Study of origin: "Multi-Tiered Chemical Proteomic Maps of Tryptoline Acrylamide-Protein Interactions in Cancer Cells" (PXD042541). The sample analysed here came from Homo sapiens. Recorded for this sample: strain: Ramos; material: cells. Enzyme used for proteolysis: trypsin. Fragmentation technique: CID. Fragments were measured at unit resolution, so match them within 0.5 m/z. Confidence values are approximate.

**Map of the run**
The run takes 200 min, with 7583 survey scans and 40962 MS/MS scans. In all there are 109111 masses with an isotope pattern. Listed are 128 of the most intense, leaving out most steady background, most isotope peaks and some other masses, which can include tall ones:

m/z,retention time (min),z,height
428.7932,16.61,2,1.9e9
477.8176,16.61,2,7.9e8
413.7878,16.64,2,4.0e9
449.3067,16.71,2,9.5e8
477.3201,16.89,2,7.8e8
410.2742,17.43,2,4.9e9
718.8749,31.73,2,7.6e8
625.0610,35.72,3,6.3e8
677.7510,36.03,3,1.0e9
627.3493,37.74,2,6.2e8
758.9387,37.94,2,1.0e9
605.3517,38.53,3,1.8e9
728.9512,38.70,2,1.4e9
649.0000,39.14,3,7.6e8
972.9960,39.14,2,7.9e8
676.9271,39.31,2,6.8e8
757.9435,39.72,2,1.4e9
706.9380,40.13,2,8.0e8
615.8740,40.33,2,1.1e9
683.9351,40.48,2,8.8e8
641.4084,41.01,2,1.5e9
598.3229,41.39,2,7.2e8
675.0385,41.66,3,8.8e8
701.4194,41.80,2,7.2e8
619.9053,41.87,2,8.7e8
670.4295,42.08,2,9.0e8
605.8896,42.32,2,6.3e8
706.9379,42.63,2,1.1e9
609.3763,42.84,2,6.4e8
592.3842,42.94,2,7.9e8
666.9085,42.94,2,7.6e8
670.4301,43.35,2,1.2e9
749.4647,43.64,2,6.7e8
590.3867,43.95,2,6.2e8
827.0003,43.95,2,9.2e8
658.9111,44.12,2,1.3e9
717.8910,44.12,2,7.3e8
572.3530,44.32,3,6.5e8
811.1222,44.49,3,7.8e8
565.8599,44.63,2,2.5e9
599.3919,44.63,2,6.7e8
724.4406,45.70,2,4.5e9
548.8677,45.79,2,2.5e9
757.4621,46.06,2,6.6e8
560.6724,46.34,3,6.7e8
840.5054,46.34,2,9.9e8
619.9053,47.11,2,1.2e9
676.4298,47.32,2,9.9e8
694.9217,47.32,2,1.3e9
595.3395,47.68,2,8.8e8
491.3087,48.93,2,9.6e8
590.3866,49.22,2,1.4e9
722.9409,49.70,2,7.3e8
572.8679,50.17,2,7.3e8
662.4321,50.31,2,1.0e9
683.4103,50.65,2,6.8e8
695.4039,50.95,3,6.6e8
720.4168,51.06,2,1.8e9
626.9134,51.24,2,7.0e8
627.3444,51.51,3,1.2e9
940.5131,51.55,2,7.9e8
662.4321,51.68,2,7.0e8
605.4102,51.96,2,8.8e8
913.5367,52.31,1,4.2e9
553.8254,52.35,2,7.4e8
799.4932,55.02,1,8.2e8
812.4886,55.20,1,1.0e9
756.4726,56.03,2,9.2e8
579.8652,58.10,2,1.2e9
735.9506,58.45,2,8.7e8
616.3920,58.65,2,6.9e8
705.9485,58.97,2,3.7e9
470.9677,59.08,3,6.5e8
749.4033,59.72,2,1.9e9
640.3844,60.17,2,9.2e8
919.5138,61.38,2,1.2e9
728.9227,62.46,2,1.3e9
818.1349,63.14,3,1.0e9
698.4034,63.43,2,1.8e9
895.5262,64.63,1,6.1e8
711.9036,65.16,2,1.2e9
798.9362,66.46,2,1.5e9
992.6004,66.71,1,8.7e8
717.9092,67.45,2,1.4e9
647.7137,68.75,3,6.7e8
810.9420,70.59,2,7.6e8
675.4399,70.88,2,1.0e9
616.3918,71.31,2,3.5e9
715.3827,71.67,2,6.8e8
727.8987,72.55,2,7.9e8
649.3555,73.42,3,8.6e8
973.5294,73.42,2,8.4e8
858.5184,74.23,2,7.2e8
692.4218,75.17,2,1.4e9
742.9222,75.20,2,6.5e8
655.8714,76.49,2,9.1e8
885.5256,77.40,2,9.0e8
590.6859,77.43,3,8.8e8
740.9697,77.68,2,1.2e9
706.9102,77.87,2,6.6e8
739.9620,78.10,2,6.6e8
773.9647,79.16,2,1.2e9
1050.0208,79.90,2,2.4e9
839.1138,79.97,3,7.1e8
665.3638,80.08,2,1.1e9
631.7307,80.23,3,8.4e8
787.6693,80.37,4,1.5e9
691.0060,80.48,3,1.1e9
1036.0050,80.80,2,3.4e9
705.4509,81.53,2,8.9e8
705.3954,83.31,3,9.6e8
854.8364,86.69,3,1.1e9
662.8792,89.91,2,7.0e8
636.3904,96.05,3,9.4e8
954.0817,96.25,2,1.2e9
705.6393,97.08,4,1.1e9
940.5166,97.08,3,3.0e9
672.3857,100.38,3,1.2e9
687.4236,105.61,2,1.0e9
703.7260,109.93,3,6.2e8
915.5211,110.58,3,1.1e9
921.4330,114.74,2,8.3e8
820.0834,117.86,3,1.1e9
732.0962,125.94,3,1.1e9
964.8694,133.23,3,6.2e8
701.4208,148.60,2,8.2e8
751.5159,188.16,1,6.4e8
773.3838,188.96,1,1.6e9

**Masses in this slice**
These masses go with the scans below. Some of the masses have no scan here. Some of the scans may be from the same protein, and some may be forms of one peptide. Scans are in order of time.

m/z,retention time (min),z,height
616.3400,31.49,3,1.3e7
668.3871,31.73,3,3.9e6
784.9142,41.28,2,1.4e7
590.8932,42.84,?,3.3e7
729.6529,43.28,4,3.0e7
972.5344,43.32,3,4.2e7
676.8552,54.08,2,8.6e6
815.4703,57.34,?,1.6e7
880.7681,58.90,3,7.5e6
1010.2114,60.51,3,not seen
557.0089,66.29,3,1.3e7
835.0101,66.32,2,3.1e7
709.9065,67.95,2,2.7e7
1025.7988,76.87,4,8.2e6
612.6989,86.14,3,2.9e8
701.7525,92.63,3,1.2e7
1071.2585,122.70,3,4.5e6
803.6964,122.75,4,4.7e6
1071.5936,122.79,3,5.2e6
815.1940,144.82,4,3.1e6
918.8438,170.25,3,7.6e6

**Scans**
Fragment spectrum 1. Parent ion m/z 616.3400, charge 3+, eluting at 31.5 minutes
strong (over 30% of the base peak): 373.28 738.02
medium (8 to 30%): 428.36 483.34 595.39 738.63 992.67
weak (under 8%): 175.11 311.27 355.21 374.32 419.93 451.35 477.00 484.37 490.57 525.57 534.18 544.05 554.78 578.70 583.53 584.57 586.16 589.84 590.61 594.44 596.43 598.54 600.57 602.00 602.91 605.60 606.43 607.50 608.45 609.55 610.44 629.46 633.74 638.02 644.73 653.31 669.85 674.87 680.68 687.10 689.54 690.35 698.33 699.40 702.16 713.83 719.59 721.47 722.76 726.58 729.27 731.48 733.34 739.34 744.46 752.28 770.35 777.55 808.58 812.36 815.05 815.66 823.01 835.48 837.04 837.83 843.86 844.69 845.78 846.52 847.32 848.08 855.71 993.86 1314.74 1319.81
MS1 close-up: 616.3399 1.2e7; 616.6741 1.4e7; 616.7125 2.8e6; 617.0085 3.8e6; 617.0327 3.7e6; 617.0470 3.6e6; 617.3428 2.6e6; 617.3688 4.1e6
Candidates: {"(tmtpro)-TSLLSADGGPRDPTR": 0.98}
Peak identities: y3-18 at 355.21 | y3 at 373.28 | y3 M+1 at 374.32 | y8^2 at 428.36 | b3 at 606.43 | b12^2 at 738.02 | b14^2 at 837.04 | b7 at 992.67 | b7 M+1 at 993.86

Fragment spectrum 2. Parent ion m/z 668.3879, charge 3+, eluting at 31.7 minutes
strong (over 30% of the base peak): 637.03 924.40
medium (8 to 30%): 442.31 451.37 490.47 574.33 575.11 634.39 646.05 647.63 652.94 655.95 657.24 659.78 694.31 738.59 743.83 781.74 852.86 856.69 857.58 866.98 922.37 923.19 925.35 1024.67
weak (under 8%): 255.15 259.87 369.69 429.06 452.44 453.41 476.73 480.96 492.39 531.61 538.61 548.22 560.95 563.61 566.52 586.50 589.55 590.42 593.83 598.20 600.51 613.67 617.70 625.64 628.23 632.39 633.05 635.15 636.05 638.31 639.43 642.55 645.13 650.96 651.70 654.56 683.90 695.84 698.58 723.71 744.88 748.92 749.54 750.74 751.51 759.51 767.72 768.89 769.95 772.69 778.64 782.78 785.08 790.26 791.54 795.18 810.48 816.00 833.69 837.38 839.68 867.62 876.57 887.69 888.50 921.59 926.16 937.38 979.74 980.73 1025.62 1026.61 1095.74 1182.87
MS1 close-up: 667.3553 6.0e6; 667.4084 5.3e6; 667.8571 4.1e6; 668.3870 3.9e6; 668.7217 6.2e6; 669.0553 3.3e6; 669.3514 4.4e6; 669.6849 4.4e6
Candidates: {"(tmtpro)-GRVPPPAPAPSTEGLPR": 0.99}
Peak identities: y4 at 442.31 | a2 or b7^2 at 490.47 | b9^2 at 574.33 | a3 at 589.55 | y14^2 at 694.31 | y15^2 at 743.83 | y7 at 759.51 | b13^2 at 781.74 | y8 at 856.69 | b15-18^2 at 857.58 | b15^2 at 866.98 | b7 at 979.74 | b7 M+1 at 980.73 | y10 at 1024.67 | y10 M+1 at 1025.62 | y11 at 1095.74

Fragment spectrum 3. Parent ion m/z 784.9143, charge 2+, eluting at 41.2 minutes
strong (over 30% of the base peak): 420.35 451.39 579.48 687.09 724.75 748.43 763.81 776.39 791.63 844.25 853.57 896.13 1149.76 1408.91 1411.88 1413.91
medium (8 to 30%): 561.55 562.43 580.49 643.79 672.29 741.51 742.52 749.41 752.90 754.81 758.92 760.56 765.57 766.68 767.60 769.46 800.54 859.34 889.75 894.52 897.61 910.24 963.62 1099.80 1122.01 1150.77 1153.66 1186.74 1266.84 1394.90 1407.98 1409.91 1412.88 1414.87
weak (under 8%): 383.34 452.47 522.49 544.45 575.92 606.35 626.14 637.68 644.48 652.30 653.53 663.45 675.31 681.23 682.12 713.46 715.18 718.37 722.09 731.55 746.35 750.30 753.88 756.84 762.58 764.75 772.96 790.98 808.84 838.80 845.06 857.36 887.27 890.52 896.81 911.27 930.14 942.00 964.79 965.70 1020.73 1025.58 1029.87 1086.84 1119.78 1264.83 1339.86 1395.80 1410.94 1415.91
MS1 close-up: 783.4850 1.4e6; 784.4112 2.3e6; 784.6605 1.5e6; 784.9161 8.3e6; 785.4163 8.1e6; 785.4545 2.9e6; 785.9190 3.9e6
Candidates: {"(tmtpro)-DWYQQQLQR": 0.90}
Peak identities: b1 at 420.35 | y4 at 544.45 | b2 at 606.35 | y5 at 672.29 | a3 at 741.51 | b3 at 769.46 | prec-18^2 at 776.39 | y6 at 800.54 | b4 at 897.61 | y7 at 963.62 | y7 M+1 at 964.79 | b5 at 1025.58 | y8 at 1149.76 | y8 M+1 at 1150.77 | b6 at 1153.66 | b7 at 1266.84 | b8 at 1394.90 | b8 M+1 at 1395.80

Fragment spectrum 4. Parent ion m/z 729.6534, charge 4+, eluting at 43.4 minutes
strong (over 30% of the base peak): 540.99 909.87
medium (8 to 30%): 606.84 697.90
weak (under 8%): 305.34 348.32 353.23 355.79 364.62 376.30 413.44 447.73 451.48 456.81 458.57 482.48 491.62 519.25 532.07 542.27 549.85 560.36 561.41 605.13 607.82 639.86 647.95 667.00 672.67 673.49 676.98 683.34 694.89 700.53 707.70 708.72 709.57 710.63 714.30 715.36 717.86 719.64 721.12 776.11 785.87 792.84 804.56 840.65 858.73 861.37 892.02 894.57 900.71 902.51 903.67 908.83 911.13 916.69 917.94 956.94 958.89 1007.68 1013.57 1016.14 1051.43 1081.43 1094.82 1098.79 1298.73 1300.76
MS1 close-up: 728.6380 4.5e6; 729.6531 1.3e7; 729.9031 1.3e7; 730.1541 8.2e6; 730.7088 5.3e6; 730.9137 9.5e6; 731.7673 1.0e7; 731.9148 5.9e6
Candidates: {"(tmtpro)-APSPAPSSVPLGSEK(tmtpro)PSNVSQDR": 0.99}
Peak identities: b1 at 376.30 | b9-18^2 at 540.99 | b3 at 560.36 | b3 M+1 at 561.41 | y14^3 at 606.84 | y17^3 at 697.90 | y11^2 at 776.11 | y12^2 at 804.56 | b7-18 at 894.57 | y8 at 902.51 | y8 M+1 at 903.67 | y14^2 at 909.87 | y18^2 at 1094.82 | b9 at 1098.79

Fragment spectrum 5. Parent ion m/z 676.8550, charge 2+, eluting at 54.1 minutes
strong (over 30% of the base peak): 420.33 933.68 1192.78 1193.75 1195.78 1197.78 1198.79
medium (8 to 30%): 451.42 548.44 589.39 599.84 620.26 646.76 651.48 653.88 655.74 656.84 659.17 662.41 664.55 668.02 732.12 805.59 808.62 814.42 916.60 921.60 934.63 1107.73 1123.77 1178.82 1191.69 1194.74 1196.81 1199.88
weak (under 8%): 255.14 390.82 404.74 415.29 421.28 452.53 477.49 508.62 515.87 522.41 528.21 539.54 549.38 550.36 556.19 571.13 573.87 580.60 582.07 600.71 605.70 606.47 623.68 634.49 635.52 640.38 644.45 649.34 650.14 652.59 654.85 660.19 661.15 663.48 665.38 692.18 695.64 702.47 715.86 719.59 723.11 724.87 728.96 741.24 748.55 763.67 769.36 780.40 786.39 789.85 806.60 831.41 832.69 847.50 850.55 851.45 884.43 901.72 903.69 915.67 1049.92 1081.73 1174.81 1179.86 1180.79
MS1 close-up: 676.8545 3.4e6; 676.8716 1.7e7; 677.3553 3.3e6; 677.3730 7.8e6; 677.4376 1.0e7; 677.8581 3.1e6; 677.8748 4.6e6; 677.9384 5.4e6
Candidates: {"(tmtpro)-DC(cam)SFPGLPR": 0.25}
Peak identities: b1 at 420.33 | b1 M+1 at 421.28 | y5-17 at 522.41 | y5 at 539.54 | b3-18 at 649.34 | prec-18^2 at 668.02 | b4 at 814.42 | y8-18 at 915.67 | y8-17 at 916.60 | y8 at 933.68 | y8 M+1 at 934.63 | b7 at 1081.73 | b8 at 1178.82 | b8 M+1 at 1179.86

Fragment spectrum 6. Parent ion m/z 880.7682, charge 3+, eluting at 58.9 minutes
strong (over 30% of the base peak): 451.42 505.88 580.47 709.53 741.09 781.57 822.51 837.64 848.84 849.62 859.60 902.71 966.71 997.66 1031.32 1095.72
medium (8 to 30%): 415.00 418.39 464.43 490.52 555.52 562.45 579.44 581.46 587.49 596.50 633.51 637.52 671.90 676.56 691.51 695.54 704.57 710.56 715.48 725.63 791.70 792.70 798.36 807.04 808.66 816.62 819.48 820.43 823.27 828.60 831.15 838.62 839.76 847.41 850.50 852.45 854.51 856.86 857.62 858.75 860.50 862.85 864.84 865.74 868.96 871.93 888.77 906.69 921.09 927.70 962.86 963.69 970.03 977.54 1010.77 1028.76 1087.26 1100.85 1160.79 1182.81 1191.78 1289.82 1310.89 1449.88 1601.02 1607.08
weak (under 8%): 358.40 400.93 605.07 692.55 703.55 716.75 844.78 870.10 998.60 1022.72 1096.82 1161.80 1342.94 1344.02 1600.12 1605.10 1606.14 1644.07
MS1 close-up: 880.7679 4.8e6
Candidates: {"(tmtpro)-LHC(cam)IVTYC(cam)EYC(cam)QEEK(tmtpro)": 0.99}
Peak identities: b3^2 at 358.40 | b4^2 at 415.00 | b1 at 418.39 | y1 at 451.42 | b5^2 at 464.43 | b2 at 555.52 | y2-18 at 562.45 | y2 at 580.47 | y2 M+1 at 581.46 | b7-18^2 at 587.49 | b7^2 at 596.50 | b8^2 at 676.56 | y3-18 at 691.51 | y3 at 709.53 | y3 M+1 at 710.56 | b3 at 715.48 | y8^2 at 725.63 | b9^2 at 741.09 | y9^2 at 807.04 | b10^2 at 822.51 | b4 at 828.60 | y4 at 837.64 | y4 M+1 at 838.62 | b11^2 at 902.71 | b5 at 927.70 | b12^2 at 966.71 | y5 at 997.66 | y5 M+1 at 998.60 | b6-18 at 1010.77 | b6 at 1028.76 | b13^2 at 1031.32 | b14^2 at 1095.72 | y6 at 1160.79 | y6 M+1 at 1161.80 | b7 at 1191.78 | y7 at 1289.82 | y8 at 1449.88 | b10 at 1644.07

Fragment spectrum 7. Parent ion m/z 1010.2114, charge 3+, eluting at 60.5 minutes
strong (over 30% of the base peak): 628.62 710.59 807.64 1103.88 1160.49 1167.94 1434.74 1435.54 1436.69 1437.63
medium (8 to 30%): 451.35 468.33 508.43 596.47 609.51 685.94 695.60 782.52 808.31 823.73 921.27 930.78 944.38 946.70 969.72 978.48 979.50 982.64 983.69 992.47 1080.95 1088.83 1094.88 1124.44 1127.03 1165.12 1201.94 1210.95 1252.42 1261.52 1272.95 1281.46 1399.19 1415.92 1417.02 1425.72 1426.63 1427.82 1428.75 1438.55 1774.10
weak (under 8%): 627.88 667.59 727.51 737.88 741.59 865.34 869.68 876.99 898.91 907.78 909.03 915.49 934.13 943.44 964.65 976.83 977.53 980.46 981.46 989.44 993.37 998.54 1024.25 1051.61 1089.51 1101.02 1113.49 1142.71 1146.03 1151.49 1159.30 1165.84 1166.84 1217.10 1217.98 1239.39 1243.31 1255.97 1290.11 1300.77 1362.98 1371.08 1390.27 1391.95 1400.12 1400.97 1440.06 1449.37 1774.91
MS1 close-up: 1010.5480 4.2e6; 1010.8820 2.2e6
Candidates: {"(tmtpro)-YQVSSLC(cam)GTDNEDK(tmtpro)ITTGK(tmtpro)": 0.99}
Peak identities: y1 at 451.35 | b1 at 468.33 | y2 at 508.43 | b2 at 596.47 | y3 at 609.51 | y6^2 at 628.62 | a3 at 667.59 | b3 at 695.60 | y4 at 710.59 | b4 at 782.52 | y9^2 at 807.64 | y5 at 823.73 | y10^2 at 865.34 | b5 at 869.68 | y12^2 at 944.38 | b6-18 at 964.65 | b6 at 982.64 | b6 M+1 at 983.69 | y13^2 at 1024.25 | y14^2 at 1080.95 | b14-18^2 at 1094.88 | b14^2 at 1103.88 | y15^2 at 1124.44 | b7 at 1142.71 | b15^2 at 1160.49 | y16^2 at 1167.94 | b16-18^2 at 1201.94 | b16^2 at 1210.95 | b17-18^2 at 1252.42 | y6 at 1255.97 | b17^2 at 1261.52 | b18^2 at 1290.11 | b9 at 1300.77 | y7 at 1371.08 | b10 at 1415.92 | b10 M+1 at 1417.02 | b13 at 1774.10 | b13 M+1 at 1774.91

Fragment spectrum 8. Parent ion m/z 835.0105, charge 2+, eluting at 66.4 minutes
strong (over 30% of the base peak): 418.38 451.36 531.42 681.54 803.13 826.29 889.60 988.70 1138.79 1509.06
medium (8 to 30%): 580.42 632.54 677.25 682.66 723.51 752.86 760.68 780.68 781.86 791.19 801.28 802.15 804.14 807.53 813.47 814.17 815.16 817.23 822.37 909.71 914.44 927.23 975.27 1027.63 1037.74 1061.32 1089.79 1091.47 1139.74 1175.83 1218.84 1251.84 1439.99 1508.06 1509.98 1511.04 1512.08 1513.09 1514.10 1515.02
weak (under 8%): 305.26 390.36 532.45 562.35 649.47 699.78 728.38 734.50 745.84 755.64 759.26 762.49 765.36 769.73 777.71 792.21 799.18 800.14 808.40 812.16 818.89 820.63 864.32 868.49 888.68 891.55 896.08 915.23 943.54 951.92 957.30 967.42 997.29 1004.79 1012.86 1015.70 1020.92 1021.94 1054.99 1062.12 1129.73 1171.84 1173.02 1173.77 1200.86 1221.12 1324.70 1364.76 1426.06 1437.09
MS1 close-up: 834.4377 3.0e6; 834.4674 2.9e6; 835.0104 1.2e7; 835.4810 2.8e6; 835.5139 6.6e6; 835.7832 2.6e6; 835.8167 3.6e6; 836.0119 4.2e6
Candidates: {"(tmtpro)-LLTQEVTEK(tmtpro)": 0.99}
Peak identities: a1 at 390.36 | b1 at 418.38 | y1 at 451.36 | b2 at 531.42 | b2 M+1 at 532.45 | y2 at 580.42 | b3 at 632.54 | y3 at 681.54 | y3 M+1 at 682.66 | b4 at 760.68 | y4-18 at 762.49 | y4 at 780.68 | y4 M+1 at 781.86 | prec-18^2 at 826.29 | b5 at 889.60 | y5-18 at 891.55 | y5 at 909.71 | b6 at 988.70 | y6 at 1037.74 | b7 at 1089.79 | y7 at 1138.79 | y7 M+1 at 1139.74 | b8-18 at 1200.86 | b8 at 1218.84 | y8 at 1251.84

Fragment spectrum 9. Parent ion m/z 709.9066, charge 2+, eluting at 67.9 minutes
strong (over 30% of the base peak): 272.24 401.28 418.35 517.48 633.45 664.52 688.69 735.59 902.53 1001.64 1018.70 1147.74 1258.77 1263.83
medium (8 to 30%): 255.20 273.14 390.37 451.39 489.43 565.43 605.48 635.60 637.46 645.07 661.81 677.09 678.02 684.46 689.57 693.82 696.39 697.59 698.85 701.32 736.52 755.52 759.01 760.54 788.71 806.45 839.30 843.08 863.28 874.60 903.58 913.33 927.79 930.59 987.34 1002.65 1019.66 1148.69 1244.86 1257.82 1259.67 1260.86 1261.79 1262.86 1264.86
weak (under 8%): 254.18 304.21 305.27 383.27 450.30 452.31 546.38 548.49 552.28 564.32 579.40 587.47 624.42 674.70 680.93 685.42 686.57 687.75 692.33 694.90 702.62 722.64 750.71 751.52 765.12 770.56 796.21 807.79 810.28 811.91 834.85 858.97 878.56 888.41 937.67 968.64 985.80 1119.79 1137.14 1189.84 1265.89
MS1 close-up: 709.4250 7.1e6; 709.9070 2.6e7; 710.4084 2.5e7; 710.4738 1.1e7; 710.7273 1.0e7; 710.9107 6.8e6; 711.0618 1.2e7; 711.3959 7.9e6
Candidates: {"(tmtpro)-LVFAPADEPR": 0.99}
Peak identities: y2-18 at 254.18 | y2-17 at 255.20 | y2 at 272.24 | y3-18 at 383.27 | a1 at 390.37 | y3 at 401.28 | b1 at 418.35 | a2 at 489.43 | b2 at 517.48 | y5 at 587.47 | b3 at 664.52 | y6 at 684.46 | y6 M+1 at 685.42 | b4 at 735.59 | b4 M+1 at 736.52 | y7 at 755.52 | y8 at 902.53 | y9 at 1001.64 | y9 M+1 at 1002.65 | b7 at 1018.70 | b7 M+1 at 1019.66 | a8 at 1119.79 | b8 at 1147.74 | b8 M+1 at 1148.69 | b9 at 1244.86

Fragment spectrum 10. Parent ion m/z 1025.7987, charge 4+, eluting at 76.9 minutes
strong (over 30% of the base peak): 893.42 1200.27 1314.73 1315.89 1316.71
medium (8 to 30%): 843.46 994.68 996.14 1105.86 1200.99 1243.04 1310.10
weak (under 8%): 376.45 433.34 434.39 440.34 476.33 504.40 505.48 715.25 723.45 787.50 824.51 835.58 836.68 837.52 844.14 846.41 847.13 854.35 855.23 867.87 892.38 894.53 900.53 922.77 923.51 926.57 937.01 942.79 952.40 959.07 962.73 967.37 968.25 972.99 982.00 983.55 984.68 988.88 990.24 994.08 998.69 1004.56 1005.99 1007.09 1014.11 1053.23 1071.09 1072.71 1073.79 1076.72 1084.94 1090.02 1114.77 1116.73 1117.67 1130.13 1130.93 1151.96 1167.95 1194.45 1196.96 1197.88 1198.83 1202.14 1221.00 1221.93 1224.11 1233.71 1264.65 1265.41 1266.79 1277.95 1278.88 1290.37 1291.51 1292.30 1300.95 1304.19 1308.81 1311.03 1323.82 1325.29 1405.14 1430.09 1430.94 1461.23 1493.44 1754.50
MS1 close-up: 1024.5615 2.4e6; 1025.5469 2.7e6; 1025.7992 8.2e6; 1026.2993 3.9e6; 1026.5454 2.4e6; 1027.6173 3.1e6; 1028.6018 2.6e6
Candidates: unknown

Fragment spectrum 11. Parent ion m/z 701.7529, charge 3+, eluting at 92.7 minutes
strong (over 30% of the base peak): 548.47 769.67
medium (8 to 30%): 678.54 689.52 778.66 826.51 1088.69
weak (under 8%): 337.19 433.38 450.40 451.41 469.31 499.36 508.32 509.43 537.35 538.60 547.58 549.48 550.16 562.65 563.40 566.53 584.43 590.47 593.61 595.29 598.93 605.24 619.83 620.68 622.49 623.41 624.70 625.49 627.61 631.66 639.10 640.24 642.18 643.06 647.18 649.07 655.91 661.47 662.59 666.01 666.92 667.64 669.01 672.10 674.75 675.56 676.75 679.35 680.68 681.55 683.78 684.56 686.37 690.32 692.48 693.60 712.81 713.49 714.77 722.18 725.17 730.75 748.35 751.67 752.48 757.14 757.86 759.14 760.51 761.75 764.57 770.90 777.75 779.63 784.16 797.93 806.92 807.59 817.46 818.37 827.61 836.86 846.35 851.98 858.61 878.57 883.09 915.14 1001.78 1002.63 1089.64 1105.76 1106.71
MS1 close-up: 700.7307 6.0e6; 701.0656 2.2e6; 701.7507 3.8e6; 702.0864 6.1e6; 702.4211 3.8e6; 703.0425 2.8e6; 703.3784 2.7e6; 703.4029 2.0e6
Candidates: {"(tmtpro)-QPGVDSLSPVASLPK(tmtpro)": 0.99}
Peak identities: y1 at 451.41 | y2 at 548.47 | y2 M+1 at 549.48 | y3 at 661.47 | y3 M+1 at 662.59 | b11^2 at 678.54 | y12^2 at 759.14 | b13-18^2 at 769.67 | b13^2 or y13-18^2 at 778.66 | b14^2 or y14-18^2 at 826.51 | b7 at 1001.78 | b7 M+1 at 1002.63 | b8 at 1088.69 | b8 M+1 at 1089.64

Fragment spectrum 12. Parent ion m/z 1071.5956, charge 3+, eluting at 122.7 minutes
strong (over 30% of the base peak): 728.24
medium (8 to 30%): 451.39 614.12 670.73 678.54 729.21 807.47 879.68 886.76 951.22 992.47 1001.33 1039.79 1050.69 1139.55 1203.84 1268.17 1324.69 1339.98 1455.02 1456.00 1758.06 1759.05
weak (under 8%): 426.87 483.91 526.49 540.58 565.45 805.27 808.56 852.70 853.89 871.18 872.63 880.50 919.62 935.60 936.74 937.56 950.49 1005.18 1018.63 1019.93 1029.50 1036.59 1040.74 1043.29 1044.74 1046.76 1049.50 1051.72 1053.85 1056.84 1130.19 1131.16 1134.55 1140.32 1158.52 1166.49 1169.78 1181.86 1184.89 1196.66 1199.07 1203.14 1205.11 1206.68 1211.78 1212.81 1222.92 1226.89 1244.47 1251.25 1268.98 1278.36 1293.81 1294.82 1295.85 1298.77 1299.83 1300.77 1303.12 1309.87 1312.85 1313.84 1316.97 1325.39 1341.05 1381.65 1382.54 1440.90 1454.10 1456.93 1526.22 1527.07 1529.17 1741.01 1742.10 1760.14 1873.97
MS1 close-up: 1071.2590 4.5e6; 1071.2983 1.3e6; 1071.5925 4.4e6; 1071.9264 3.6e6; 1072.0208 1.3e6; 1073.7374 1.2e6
Candidates: {"(tmtpro)-K(tmtpro)DNIFIDPGYQTFEQELNK(tmtpro) selected as M+1": 0.75, "(tmtpro)-K(tmtpro)DN(deam)IFIDPGYQTFEQELNK(tmtpro)": 0.15, "(tmtpro)-K(tmtpro)DNIFIDPGYQ(deam)TFEQELNK(tmtpro)": 0.05}
The extra dalton could be deamidation or an isotope peak.
Peak identities (best match): y1 at 451.39 | y2 at 565.45 | b5^2 at 614.12 | b6^2 at 670.73 | y3 at 678.54 | b7^2 at 728.24 | b9^2 at 805.27 | y4 at 807.47 | y4 M+1 at 808.56 | b2 at 852.70 | b2 M+1 at 853.89 | y12^2 at 879.68 | b10^2 at 886.76 | y5 at 935.60 | b12^2 at 1001.33 | y6-18 at 1046.76 | b14^2 at 1139.55 | y7 at 1211.78 | y7 M+1 at 1212.81 | b5 at 1226.89 | y8-18 at 1294.82 | y8 at 1312.85 | y8 M+1 at 1313.84 | b17^2 at 1324.69 | b6 at 1339.98 | b6 M+1 at 1341.05 | y9 at 1440.90 | b7 at 1455.02 | b7 M+1 at 1456.00 | y12 at 1758.06 | y12 M+1 at 1759.05

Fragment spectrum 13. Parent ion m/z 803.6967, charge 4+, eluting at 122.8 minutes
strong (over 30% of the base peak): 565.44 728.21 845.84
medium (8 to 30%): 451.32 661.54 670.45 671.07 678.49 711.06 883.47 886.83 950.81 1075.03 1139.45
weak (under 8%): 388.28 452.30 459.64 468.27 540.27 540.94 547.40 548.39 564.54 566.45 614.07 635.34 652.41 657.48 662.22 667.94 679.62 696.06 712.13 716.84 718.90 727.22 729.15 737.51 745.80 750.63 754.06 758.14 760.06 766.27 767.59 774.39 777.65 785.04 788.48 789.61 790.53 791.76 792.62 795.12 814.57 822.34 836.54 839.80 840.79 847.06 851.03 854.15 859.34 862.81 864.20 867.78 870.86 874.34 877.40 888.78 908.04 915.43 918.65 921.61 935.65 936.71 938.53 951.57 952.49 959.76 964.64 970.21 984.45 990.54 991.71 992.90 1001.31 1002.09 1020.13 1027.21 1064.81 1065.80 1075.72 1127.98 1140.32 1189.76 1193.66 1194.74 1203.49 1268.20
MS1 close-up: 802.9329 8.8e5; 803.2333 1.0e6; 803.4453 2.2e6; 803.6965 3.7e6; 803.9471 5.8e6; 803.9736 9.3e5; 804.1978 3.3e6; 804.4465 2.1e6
Candidates: {"(tmtpro)-K(tmtpro)DNIFIDPGYQTFEQELNK(tmtpro)": 0.99}
Peak identities: y1 at 451.32 | y1 M+1 at 452.30 | y2 at 565.44 | y2 M+1 at 566.45 | y3-17 or b6-18^2 at 661.54 | b6^2 at 670.45 | y3 at 678.49 | y3 M+1 at 679.62 | b7^2 at 728.21 | b1 at 737.51 | b10^2 at 886.83 | y5 at 935.65 | y5 M+1 at 936.71 | b11^2 at 950.81 | b13^2 at 1075.03 | b14^2 at 1139.45

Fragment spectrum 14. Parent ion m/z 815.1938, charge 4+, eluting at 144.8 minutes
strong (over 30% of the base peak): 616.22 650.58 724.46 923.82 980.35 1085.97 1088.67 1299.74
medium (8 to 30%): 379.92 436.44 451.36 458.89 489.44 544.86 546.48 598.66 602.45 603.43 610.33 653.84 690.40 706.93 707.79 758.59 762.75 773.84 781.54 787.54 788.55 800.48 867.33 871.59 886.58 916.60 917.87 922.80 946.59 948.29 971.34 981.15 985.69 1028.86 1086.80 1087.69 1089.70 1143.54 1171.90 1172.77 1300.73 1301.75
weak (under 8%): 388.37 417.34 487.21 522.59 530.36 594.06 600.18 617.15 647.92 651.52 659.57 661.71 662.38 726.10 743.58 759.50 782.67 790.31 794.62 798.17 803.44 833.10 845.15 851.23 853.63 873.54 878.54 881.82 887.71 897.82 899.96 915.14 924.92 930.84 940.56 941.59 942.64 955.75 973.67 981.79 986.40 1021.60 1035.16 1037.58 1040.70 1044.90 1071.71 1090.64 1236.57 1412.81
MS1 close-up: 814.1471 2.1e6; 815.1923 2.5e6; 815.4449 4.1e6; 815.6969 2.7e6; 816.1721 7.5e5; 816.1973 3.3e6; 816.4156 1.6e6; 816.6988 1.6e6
Candidates: {"(tmtpro)-ALIGQEGDPDLK(tmtpro)LPDFSYC(cam)ILER": 0.99}
Peak identities: y3 at 417.34 | b2 at 489.44 | y4 at 530.36 | b3 at 602.45 | b3 M+1 at 603.43 | y10^2 at 650.58 | b4 at 659.57 | y5 at 690.40 | y11^2 at 706.93 | y15^3 at 724.46 | y16^3 at 762.75 | y17^3 at 781.54 | b5 at 787.54 | b5 M+1 at 788.55 | y6 at 853.63 | y19^3 at 867.33 | b6 at 916.60 | b12^2 at 923.82 | y7 at 940.56 | b7 at 973.67 | b13^2 at 980.35 | b14^2 at 1028.86 | b8-17 at 1071.71 | y15^2 or b15^2 at 1085.97 | b8 at 1088.67 | b8 M+1 at 1089.70 | y16^2 at 1143.54 | y17^2 at 1171.90 | y10 at 1299.74

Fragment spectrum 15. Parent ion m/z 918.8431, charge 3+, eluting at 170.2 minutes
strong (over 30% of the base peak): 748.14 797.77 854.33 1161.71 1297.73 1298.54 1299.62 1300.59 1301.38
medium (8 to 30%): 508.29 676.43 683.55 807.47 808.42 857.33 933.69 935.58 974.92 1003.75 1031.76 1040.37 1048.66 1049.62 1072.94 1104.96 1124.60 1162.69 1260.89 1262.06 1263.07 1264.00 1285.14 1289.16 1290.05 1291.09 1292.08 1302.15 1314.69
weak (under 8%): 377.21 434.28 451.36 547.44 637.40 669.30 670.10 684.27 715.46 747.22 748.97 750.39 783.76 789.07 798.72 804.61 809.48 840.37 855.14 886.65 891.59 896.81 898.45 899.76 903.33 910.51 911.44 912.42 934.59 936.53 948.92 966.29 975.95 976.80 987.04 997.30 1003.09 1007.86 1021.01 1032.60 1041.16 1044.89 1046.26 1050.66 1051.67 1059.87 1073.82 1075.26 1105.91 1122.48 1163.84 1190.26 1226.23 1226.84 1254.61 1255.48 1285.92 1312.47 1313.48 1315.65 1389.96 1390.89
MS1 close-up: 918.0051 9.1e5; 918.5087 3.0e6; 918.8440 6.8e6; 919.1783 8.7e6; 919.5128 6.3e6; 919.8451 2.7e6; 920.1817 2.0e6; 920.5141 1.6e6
Candidates: {"(tmtpro)-ELEQEK(tmtpro)EVLLQGLEMMAR": 0.99}
Peak identities: y3 at 377.21 | b1 at 434.28 | y4 at 508.29 | b2 at 547.44 | y5 at 637.40 | b3 at 676.43 | b6^2 at 683.55 | b7^2 at 748.14 | y6 at 750.39 | b8^2 at 797.77 | b4 at 804.61 | y7 at 807.47 | y7 M+1 at 808.42 | b9^2 at 854.33 | b5 at 933.69 | b5 M+1 at 934.59 | y8 at 935.58 | y8 M+1 at 936.53 | b11^2 at 974.92 | y15^2 at 1040.37 | y9 at 1048.66 | y9 M+1 at 1049.62 | b13^2 at 1059.87 | y16^2 at 1104.96 | b14^2 at 1124.60 | y10 at 1161.71 | y10 M+1 at 1162.69 | y11 at 1260.89 | b17^2 at 1291.09 | y12 at 1389.96 | y12 M+1 at 1390.89

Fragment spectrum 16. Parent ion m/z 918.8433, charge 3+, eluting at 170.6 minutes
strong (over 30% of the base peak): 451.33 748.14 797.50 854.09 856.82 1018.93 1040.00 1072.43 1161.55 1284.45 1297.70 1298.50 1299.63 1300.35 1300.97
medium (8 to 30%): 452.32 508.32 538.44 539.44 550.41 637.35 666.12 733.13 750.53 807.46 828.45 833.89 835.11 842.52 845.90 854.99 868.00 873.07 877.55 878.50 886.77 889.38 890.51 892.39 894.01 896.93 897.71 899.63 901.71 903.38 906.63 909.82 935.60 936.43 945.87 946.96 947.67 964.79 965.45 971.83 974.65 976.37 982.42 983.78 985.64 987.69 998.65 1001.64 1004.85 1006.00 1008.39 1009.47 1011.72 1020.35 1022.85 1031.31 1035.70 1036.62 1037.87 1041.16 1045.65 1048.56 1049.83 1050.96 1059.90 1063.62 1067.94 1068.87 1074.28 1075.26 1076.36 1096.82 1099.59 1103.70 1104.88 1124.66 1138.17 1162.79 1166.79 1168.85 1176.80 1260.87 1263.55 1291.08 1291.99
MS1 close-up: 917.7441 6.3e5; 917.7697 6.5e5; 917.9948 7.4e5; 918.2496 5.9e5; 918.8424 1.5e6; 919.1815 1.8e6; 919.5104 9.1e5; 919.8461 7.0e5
The same precursor as scan 15 and at about the same time. Recurring here: that scan's y4, y5, y6, y7, y8, y9, y15^2 and y16^2.
Candidates: {"(tmtpro)-ELEQEK(tmtpro)EVLLQGLEMMAR": 0.99}
Peak identities: y4 at 508.32 | y5 at 637.35 | b7^2 at 748.14 | y6 at 750.53 | b8^2 at 797.50 | y7 at 807.46 | b9^2 at 854.09 | y8 at 935.60 | y8 M+1 at 936.43 | b11^2 at 974.65 | y14^2 at 976.37 | y15^2 at 1040.00 | y9 at 1048.56 | b13^2 at 1059.90 | y16^2 at 1104.88 | y10 or y17^2 at 1161.55

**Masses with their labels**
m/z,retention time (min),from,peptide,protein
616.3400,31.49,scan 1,(tmtpro)-TSLLSADGGPRDPTR,SAPCD2
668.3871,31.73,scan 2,(tmtpro)-GRVPPPAPAPSTEGLPR,SAPCD2
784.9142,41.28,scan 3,(tmtpro)-DWYQQQLQR,SAPCD2
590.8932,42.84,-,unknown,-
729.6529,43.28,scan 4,(tmtpro)-APSPAPSSVPLGSEK(tmtpro)PSNVSQDR,ANKRD17
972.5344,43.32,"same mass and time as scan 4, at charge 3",(tmtpro)-APSPAPSSVPLGSEK(tmtpro)PSNVSQDR,ANKRD17
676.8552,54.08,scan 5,(tmtpro)-DC(cam)SFPGLPR (only a guess),"TRAF3IP2, if the peptide is right"
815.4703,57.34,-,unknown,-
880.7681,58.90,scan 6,(tmtpro)-LHC(cam)IVTYC(cam)EYC(cam)QEEK(tmtpro),ZMYM2
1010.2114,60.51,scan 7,(tmtpro)-YQVSSLC(cam)GTDNEDK(tmtpro)ITTGK(tmtpro),ZMYM2
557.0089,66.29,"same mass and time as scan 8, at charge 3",(tmtpro)-LLTQEVTEK(tmtpro),SAPCD2
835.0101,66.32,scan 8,(tmtpro)-LLTQEVTEK(tmtpro),SAPCD2
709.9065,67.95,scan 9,(tmtpro)-LVFAPADEPR,SAPCD2
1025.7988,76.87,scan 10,unknown,-
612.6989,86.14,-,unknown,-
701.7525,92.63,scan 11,(tmtpro)-QPGVDSLSPVASLPK(tmtpro),ZMYM2
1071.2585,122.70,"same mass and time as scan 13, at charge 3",(tmtpro)-K(tmtpro)DNIFIDPGYQTFEQELNK(tmtpro),ZMYM2
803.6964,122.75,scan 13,(tmtpro)-K(tmtpro)DNIFIDPGYQTFEQELNK(tmtpro),ZMYM2
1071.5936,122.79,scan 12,(tmtpro)-K(tmtpro)DNIFIDPGYQTFEQELNK(tmtpro) selected as M+1 (uncertain),ZMYM2
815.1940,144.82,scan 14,(tmtpro)-ALIGQEGDPDLK(tmtpro)LPDFSYC(cam)ILER,GTF3C1
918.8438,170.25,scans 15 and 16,(tmtpro)-ELEQEK(tmtpro)EVLLQGLEMMAR,SAPCD2

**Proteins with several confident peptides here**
- Scans 1, 2, 3, 8, 9, 15 and 16: 6 peptides of Suppressor APC domain-containing protein 2 (SAPCD2, Q86UD0). These scans cover residues 10-26, 93-107, 123-132, 234-251, 254-262 and 349-357 of its 394 residues.
- Scans 6, 7, 11, 12 and 13: 4 peptides of Zinc finger MYM-type protein 2 (ZMYM2, Q9UBW7). These scans cover residues 298-312, 674-688, 1159-1177 and 1262-1280 of its 1377 residues.